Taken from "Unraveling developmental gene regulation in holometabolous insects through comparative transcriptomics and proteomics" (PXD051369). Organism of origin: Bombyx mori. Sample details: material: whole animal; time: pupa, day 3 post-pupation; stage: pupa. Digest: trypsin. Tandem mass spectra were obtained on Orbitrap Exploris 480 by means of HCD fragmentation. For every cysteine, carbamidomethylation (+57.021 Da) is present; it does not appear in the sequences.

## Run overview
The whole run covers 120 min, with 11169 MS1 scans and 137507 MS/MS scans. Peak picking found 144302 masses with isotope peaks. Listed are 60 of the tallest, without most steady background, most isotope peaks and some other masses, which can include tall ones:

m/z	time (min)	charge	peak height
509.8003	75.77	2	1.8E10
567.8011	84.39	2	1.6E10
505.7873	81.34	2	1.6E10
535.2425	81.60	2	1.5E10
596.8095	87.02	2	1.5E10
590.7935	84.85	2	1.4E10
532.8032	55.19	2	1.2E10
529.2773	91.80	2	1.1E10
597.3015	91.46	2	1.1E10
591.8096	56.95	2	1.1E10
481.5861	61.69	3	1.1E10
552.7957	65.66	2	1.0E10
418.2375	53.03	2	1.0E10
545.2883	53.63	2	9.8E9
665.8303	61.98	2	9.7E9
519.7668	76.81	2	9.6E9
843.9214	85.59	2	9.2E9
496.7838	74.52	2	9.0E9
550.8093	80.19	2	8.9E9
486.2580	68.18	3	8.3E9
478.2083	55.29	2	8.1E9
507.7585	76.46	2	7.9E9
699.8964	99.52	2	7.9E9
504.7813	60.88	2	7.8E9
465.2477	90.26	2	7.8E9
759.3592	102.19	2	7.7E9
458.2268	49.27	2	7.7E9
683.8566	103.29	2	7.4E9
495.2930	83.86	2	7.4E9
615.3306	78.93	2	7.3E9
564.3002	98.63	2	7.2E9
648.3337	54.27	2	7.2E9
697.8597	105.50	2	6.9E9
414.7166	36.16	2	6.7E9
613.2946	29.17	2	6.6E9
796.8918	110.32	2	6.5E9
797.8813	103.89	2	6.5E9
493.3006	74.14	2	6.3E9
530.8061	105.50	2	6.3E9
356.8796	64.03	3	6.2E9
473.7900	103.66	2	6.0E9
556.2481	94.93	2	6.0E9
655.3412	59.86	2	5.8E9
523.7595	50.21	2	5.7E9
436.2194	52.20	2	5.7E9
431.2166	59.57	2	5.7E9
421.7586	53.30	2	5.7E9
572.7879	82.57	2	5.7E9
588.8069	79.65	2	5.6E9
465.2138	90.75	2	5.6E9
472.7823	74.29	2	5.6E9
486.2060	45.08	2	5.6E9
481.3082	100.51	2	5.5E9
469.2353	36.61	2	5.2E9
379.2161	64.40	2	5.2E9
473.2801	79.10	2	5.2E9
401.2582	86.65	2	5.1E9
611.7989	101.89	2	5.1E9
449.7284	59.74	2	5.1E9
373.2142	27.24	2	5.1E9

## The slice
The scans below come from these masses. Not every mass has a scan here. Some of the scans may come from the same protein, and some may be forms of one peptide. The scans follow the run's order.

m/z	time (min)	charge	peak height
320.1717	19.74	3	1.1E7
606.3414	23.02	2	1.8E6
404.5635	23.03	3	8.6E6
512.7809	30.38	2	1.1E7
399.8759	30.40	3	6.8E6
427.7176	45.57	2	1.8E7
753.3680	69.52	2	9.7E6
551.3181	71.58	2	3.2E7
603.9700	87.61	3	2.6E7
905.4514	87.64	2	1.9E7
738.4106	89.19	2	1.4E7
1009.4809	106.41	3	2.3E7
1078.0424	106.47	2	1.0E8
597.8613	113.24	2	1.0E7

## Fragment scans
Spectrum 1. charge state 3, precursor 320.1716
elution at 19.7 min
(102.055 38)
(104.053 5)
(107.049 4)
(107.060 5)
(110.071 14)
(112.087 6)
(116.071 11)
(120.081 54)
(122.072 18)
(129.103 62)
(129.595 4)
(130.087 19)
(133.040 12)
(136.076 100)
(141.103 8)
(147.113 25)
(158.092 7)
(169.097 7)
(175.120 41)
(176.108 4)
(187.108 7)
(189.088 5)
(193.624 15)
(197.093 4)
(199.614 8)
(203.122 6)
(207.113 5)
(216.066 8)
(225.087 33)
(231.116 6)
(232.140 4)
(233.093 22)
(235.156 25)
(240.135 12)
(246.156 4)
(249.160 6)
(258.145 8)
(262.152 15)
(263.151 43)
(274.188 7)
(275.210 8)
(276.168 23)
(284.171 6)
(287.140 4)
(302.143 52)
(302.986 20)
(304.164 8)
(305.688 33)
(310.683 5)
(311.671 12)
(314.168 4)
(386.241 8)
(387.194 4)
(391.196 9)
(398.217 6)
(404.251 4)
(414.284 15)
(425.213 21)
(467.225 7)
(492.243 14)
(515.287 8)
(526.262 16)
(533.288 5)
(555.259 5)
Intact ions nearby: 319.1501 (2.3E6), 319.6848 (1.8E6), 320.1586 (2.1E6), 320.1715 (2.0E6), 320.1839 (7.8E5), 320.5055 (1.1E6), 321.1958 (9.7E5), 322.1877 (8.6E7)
Sequences that fit: {"KWEEKE[Dehydrated]K": "30%", "KWE[Dehydrated]EKEK": "5%"}
Same sequence; the site is what is uncertain.
Source protein: CCDC174 alpha/beta GRSR domain-containing protein (A0A8R2QV92), if the peptide is right
Ions assigned for the first candidate:
E immonium 102.055
y1-H2O 129.103
y1-NH3 130.087
y1 147.113
b2 2+ 158.092
y3 2+ 193.624
y2-H2O 240.135
y2 258.145
b4 2+ 287.140
parent-H2O 3+ 314.168
y3 386.241
y4 515.287
b4-H2O 555.259

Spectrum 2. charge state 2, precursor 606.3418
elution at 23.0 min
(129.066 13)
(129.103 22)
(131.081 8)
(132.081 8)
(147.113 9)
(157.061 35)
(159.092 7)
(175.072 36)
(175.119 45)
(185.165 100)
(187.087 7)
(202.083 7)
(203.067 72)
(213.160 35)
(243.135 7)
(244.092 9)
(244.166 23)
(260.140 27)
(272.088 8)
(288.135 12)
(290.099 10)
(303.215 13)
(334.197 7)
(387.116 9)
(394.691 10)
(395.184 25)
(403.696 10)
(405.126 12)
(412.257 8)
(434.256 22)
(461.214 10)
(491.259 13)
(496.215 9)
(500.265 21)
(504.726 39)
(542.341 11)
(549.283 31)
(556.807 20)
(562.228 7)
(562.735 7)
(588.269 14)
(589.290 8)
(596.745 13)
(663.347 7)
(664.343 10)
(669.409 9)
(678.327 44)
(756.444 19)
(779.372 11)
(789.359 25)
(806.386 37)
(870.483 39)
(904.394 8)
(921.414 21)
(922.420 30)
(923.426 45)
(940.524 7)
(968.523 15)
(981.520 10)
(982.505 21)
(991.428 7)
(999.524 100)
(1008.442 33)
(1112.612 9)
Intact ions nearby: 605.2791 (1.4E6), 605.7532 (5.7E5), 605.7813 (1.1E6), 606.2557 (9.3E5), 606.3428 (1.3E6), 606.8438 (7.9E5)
Sequences that fit: {"VIENSTRPAPK": "99%"}
Source protein: Calponin-homology (CH) domain-containing protein (A0A8R2LWU6)
Ions assigned:
y1-H2O 129.103
y1 147.113
a2 185.165
b2 213.160
y2 244.166
y4 412.257
y9-H2O 2+ 491.259
y9 2+ 500.265
y10 2+ 556.807
y6 669.409
y7 756.444
y8 870.483
a9 940.524
b9 968.523
y9-H2O 981.520
y9-NH3 982.505
y9 999.524
y10 1112.612

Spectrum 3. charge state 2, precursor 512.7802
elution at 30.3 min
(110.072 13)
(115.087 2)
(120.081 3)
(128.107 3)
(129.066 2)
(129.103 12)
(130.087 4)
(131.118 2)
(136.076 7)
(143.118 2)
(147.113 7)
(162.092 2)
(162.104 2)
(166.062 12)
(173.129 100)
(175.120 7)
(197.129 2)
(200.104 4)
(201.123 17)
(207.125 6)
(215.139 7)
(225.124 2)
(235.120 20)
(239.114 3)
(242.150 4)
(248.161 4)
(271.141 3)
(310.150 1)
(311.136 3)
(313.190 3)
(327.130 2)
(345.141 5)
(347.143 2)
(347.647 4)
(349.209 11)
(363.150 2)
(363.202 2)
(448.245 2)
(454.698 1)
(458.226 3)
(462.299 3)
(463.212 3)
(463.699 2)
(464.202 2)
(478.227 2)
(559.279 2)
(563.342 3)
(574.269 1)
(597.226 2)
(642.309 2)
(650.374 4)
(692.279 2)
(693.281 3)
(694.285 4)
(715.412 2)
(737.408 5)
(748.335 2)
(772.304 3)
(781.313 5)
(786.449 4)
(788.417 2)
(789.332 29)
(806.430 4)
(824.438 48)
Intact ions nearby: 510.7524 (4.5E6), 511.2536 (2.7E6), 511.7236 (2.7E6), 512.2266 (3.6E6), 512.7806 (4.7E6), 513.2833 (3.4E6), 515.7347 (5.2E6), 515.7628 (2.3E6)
Sequences that fit: {"TVSSSTITTK": "99%"}
Source protein: Calponin-homology (CH) domain-containing protein (A0A8R2LWU6)
Ions assigned:
y1-H2O 129.103
y1-NH3 130.087
y1 147.113
a2 173.129
int. TI-H2O 197.129
b2 201.123
int. TI 215.139
y2 248.161
y3 349.209
int. SSST 363.150
y4 462.299
y5 563.342
y6 650.374
y7 737.408
y8-H2O 806.430
y8 824.438

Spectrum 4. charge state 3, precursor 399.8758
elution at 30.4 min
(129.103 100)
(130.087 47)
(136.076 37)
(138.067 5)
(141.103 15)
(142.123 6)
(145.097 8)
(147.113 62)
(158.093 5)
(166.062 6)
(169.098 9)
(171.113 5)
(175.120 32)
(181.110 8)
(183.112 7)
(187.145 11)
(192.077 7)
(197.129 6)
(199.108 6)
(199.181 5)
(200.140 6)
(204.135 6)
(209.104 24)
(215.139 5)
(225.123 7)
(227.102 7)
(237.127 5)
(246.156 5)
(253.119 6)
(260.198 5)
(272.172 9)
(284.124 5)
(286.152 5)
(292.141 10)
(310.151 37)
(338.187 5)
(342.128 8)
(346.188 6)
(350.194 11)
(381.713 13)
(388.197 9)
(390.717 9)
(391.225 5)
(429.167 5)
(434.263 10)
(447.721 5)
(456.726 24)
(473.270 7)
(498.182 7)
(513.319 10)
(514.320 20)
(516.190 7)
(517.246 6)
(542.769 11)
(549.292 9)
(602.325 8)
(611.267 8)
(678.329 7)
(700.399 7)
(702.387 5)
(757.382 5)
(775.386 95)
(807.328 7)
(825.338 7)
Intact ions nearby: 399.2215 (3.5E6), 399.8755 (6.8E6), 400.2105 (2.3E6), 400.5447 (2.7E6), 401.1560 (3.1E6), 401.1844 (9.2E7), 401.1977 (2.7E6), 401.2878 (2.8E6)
Sequences that fit: {"ITAHPEDSSIK": "99%"}
Source protein: Uncharacterized protein (A0A8R2C718)
Ions assigned:
y1-H2O 129.103
y1-NH3 130.087
y1 147.113
a2 187.145
b2-H2O 197.129
b2 215.139
y2 260.198
int. TAH-H2O 292.141
int. TAH 310.151
int. PED 342.128
y7 2+ 388.197
int. PEDS 429.167
y4 434.263
y8-H2O 2+ 447.721
y8 2+ 456.726
y10 2+ 542.769
y5 549.292
y6 678.329
y7-H2O 757.382
y7 775.386

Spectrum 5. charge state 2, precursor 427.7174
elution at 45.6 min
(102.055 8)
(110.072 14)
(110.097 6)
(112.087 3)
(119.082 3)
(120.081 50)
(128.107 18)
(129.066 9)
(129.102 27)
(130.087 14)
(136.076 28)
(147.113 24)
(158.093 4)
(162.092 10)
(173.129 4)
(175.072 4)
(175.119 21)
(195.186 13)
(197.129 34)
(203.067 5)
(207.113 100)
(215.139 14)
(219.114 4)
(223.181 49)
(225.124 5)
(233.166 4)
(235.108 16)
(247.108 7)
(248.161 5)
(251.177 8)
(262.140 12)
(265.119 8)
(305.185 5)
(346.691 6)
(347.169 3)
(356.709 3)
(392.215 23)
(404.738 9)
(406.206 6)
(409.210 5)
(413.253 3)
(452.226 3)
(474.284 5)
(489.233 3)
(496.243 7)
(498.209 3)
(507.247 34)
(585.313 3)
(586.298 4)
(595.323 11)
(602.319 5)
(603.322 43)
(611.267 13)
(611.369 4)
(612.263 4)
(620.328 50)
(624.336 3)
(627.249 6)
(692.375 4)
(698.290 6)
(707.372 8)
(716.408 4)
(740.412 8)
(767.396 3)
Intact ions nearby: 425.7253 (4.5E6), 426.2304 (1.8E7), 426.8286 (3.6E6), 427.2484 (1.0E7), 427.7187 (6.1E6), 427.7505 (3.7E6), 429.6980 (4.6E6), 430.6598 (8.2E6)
Sequences that fit: {"SFLDSGTK": "99%"}
Source protein: Calponin-homology (CH) domain-containing protein (A0A8R2LWU6)
Ions assigned:
F immonium 120.081
y1-H2O 129.102
y1-NH3 130.087
y1 147.113
int. DS-CO 175.072
int. DS 203.067
a2 207.113
b2 235.108
y2 248.161
y3 305.185
y4 392.215
y5-H2O 489.233
y5 507.247
y6-H2O 602.319
y6 620.328
y7 767.396

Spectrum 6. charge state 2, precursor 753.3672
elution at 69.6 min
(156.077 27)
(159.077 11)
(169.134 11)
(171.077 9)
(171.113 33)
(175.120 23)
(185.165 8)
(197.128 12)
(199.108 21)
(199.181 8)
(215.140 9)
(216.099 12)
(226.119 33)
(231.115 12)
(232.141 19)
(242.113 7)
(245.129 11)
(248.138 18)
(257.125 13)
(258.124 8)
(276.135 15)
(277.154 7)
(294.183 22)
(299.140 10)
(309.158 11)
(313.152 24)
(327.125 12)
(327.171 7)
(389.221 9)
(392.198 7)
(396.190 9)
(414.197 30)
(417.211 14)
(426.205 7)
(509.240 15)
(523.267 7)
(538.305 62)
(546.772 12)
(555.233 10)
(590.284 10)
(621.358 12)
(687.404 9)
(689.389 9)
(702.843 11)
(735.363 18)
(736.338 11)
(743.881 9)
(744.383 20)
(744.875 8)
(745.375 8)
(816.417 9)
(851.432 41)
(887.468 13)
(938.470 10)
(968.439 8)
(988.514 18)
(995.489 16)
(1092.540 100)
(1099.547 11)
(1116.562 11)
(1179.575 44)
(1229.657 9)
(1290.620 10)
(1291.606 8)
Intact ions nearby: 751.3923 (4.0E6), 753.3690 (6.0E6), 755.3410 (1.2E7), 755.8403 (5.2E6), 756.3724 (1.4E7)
Sequences that fit: {"TPQSPGSPSEPFFK": "99%"}
Source protein: Calponin-homology (CH) domain-containing protein (A0A8R2LWU6)
Ions assigned:
a2 171.113
b2 199.108
int. QS 216.099
int. PQ 226.119
int. SPG 242.113
int. PF 245.129
y2-NH3 277.154
y2 294.183
b3-H2O 309.158
int. PQS 313.152
b3 327.171
int. PFF 392.198
b4-H2O 396.190
b4 414.197
y7-H2O 2+ 417.211
y4 538.305
y10 2+ 546.772
y11 2+ 590.284
y13 2+ 702.843
y7 851.432
y8 938.470
b10 968.439
y9 995.489
y10 1092.540
y11 1179.575
y12-NH3 1290.620

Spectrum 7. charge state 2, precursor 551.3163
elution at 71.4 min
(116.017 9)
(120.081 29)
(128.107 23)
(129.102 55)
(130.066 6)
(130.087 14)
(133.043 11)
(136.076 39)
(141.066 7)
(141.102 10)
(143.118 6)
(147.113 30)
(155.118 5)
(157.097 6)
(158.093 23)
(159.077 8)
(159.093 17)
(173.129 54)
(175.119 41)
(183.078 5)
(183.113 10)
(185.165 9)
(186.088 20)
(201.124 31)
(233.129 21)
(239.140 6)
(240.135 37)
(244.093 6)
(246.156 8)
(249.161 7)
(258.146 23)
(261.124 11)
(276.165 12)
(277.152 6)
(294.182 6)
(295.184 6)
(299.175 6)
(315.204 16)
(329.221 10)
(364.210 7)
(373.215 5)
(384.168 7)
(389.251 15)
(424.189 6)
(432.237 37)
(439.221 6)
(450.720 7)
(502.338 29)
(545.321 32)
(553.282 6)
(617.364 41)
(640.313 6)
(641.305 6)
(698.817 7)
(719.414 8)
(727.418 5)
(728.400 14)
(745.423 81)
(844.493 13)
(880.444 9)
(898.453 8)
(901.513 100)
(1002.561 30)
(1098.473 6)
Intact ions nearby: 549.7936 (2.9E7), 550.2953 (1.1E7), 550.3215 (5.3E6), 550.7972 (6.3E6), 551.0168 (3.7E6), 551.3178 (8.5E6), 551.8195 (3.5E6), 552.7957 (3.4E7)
Sequences that fit: {"VTGVQDILTR": "99%"}
Source protein: Calponin-homology (CH) domain-containing protein (A0A8R2LWU6)
Ions assigned:
int. GV-CO 129.102
int. TG-H2O 141.066
int. GV 157.097
y1-NH3 158.093
int. TG 159.077
a2 173.129
y1 175.119
b2-H2O 183.113
b2 201.124
b3-H2O 240.135
int. QD 244.093
b3 258.146
y2 276.165
y6-H2O 2+ 364.210
y6 2+ 373.215
y3 389.251
y4 502.338
y5 617.364
y6-H2O 727.418
y6-NH3 728.400
y6 745.423
y7 844.493
y8 901.513
y9 1002.561

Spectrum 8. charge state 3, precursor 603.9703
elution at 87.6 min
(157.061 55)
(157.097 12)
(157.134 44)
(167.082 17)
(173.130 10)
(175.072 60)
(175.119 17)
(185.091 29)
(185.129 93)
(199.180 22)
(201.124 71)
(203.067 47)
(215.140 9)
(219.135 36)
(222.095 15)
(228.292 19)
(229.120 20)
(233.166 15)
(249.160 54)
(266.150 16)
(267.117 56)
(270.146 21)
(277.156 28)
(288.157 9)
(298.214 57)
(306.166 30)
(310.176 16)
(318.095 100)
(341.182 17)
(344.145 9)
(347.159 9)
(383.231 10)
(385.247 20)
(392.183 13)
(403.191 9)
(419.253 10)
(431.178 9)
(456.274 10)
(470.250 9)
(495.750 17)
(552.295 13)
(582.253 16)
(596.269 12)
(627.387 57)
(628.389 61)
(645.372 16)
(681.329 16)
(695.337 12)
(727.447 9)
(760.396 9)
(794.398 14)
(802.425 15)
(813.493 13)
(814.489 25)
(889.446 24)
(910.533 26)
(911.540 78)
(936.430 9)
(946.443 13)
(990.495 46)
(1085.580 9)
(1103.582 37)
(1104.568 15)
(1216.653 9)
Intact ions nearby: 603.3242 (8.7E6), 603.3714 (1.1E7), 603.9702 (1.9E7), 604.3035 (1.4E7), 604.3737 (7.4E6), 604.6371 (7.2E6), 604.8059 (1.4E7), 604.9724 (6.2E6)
Sequences that fit: {"SDDLYILTEDHVVYK": "99%"}
Source protein: Uncharacterized protein (105842978, A0A8R2CA72)
Ions assigned:
a2 175.072
b2 203.067
y2 310.176
b3 318.095
int. DDL 344.145
int. DLY 392.183
b4 431.178
y8 2+ 495.750
y9 2+ 552.295
y5 645.372
y6 760.396
y7 889.446
y8 990.495
y9-H2O 1085.580
y9 1103.582
y10 1216.653

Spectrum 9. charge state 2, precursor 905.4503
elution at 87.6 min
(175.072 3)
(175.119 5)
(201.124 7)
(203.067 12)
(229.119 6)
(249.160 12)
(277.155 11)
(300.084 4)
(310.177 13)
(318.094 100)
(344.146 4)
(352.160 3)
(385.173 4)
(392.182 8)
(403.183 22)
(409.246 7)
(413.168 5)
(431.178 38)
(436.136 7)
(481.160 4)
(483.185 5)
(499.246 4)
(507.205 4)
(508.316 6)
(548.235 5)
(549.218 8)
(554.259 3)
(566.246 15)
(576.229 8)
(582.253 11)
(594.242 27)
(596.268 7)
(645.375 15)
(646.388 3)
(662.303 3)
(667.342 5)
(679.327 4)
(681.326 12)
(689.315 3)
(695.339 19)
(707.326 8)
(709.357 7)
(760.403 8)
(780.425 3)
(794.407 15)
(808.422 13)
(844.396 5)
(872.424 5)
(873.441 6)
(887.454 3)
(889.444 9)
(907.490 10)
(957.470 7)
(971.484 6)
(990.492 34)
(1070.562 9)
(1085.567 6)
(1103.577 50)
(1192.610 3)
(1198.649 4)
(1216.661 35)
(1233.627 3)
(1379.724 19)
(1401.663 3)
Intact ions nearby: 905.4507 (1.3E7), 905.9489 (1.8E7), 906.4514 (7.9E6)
The same neutral mass as scan 8, at another charge and at about the same time. Shared peaks include that scan's b4, y2, y5, y6, y7, y8, y9 and y10.
Sequences that fit: {"SDDLYILTEDHVVYK": "99%"}
Source protein: Uncharacterized protein (105842978, A0A8R2CA72)
Ions assigned:
a2 175.072
int. DL-CO 201.124
b2 203.067
int. DL 229.119
int. LY-CO 249.160
int. LY 277.155
b3-H2O 300.084
y2 310.177
b3 318.094
int. DDL 344.146
int. DHV 352.160
int. DLY 392.182
a4 403.183
y3 409.246
b4-H2O 413.168
b4 431.178
int. TEDH 483.185
y4 508.316
a5 566.246
b5-H2O 576.229
b5 594.242
y5 645.375
a6 679.327
b6-H2O 689.315
b6 707.326
y6 760.403
y7-NH3 872.424
y7 889.444
y8 990.492
y9-H2O 1085.567
y9 1103.577
y10-H2O 1198.649
y10 1216.661
y11 1379.724
b12 1401.663

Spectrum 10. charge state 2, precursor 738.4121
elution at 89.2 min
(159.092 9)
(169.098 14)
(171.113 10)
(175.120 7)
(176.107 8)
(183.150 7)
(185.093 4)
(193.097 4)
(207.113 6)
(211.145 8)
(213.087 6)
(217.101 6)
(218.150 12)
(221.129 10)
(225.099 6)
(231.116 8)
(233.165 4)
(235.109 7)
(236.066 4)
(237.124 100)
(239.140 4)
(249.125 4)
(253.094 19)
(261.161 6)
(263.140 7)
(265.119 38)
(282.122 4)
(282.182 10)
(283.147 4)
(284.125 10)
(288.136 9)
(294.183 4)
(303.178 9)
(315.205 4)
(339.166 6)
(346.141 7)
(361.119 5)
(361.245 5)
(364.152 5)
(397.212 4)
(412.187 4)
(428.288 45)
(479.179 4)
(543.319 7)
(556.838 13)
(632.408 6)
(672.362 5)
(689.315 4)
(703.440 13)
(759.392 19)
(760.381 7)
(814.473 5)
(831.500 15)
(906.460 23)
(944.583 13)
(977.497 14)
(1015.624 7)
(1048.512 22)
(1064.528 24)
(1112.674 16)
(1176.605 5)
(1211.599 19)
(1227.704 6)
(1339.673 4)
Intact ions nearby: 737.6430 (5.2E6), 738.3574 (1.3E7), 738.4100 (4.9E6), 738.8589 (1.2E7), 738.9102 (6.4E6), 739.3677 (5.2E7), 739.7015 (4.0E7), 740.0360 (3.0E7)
Sequences that fit: {"FTDPALQASALTIK": "99%"}
Source protein: Calponin-homology (CH) domain-containing protein (A0A8R2LWU6)
Ions assigned:
a2 221.129
b2-H2O 231.116
b2 249.125
b3-H2O 346.141
y3 361.245
b3 364.152
y11 2+ 556.838
y6 632.408
y7 703.440
y8-NH3 814.473
y8 831.500
y9 944.583
y10 1015.624
y11 1112.674
y12 1227.704

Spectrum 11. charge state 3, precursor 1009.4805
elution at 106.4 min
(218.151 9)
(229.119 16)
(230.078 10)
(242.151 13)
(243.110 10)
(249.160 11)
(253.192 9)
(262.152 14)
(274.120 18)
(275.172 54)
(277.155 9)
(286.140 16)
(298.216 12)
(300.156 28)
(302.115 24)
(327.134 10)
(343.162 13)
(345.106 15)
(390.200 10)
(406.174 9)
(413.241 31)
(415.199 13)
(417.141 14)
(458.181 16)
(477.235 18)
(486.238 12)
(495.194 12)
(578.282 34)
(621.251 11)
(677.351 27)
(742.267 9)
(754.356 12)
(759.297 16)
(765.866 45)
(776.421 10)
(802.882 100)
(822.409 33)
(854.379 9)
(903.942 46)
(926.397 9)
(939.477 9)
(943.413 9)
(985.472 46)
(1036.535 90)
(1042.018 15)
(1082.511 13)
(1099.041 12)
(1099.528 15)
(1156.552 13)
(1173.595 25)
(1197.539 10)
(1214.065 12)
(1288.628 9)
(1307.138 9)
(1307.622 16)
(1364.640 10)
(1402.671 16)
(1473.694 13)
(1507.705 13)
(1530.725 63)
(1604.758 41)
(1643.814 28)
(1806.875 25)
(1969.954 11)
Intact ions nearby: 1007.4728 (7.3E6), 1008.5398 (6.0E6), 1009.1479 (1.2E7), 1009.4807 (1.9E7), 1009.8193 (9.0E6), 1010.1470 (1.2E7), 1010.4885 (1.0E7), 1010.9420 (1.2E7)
Sequences that fit: {"IALDWDDNLYYIGANDHPYVVTSDGAK at M+1": "99%"}
Source protein: Uncharacterized protein (105842978, A0A8R2CA72)
Ions assigned:
y2 218.151
int. LD 229.119
int. DN 230.078
int. IGA 242.151
int. GAN 243.110
int. LY-CO 249.160
int. DW-CO 274.120
y3 275.172
int. LY 277.155
b3 298.216
int. ALD 300.156
int. DW 302.115
int. YY 327.134
int. DNL 343.162
int. DDN 345.106
y4 390.200
b4 413.241
int. LDW 415.199
int. DWD 417.141
y5 477.235
int. ALDW 486.238
y6 578.282
y7 677.351
y15 2+ 765.866
y8 776.421
y16 2+ 822.409
y17 2+ 903.942
b8-NH3 926.397
y9 939.477
b8 943.413
y18 2+ 985.472
y10 1036.535
y19 2+ 1042.018
y20 2+ 1099.041
y21 2+ 1156.552
y11 1173.595
y22 2+ 1214.065
y12 1288.628
y13 1402.671
y14 1473.694
y15 1530.725
y16 1643.814
y17 1806.875
y18 1969.954

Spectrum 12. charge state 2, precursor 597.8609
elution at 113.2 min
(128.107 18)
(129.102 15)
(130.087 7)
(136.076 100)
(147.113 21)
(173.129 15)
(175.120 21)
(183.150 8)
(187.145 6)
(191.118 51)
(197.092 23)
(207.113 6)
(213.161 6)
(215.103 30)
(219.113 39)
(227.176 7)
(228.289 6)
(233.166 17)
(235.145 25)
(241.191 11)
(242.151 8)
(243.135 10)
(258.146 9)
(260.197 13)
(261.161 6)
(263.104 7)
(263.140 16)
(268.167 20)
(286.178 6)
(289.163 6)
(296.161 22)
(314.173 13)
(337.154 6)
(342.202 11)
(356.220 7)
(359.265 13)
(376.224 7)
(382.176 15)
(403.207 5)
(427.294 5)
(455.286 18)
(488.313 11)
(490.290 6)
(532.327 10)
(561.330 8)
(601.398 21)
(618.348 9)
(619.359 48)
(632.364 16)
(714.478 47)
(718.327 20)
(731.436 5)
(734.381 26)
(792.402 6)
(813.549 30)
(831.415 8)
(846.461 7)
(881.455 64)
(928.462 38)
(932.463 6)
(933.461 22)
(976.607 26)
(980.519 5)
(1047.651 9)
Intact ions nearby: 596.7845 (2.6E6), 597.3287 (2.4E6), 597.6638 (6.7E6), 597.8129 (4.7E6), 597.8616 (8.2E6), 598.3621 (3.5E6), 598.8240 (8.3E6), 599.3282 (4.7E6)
Sequences that fit: {"FAYVILEVLK": "99%"}
Source protein: Uncharacterized protein (A0A8R2C718)
Ions assigned:
y1-H2O 129.102
y1-NH3 130.087
Y immonium 136.076
y1 147.113
a2 191.118
b2 219.113
y2 260.197
int. LEV 342.202
int. ILE 356.220
y3 359.265
int. YVI 376.224
b3 382.176
int. VILE 455.286
y4 488.313
y5 601.398
y6 714.478
y7 813.549
y8 976.607
y9 1047.651

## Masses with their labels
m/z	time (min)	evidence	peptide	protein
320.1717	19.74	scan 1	KWEEKE[Dehydrated]K (only a guess)	CCDC174 alpha/beta GRSR domain-containing protein (A0A8R2QV92), if the peptide is right
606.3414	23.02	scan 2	VIENSTRPAPK	Calponin-homology (CH) domain-containing protein (A0A8R2LWU6)
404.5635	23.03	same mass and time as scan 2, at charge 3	VIENSTRPAPK	Calponin-homology (CH) domain-containing protein (A0A8R2LWU6)
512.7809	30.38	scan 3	TVSSSTITTK	Calponin-homology (CH) domain-containing protein (A0A8R2LWU6)
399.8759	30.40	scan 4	ITAHPEDSSIK	Uncharacterized protein (A0A8R2C718)
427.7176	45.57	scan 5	SFLDSGTK	Calponin-homology (CH) domain-containing protein (A0A8R2LWU6)
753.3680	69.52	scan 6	TPQSPGSPSEPFFK	Calponin-homology (CH) domain-containing protein (A0A8R2LWU6)
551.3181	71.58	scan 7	VTGVQDILTR	Calponin-homology (CH) domain-containing protein (A0A8R2LWU6)
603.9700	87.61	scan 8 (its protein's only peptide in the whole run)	SDDLYILTEDHVVYK	Uncharacterized protein (A0A8R2CA72) (rests on one peptide)
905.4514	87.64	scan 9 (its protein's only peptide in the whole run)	SDDLYILTEDHVVYK	Uncharacterized protein (A0A8R2CA72) (rests on one peptide)
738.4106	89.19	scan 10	FTDPALQASALTIK	Calponin-homology (CH) domain-containing protein (A0A8R2LWU6)
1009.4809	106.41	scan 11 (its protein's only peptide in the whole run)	IALDWDDNLYYIGANDHPYVVTSDGAK at M+1	Uncharacterized protein (A0A8R2CA72) (rests on one peptide)
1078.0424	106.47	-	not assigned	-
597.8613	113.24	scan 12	FAYVILEVLK	Uncharacterized protein (A0A8R2C718)

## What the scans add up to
- Scans 2, 3, 5, 6, 7 and 10: 6 peptides of Calponin-homology (CH) domain-containing protein (A0A8R2LWU6). These scans cover residues 3618-3635, 3788-3797, 3801-3811 and 3836-3863 of its 3969 residues.
- Scans 4 and 12: 2 peptides of Uncharacterized protein (A0A8R2C718). These scans cover residues 234-254 of its 369 residues.
- Scans 8, 9 and 11: 2 peptides of Uncharacterized protein (105842978, A0A8R2CA72). These scans cover residues 147-161 and 181-207 of its 282 residues.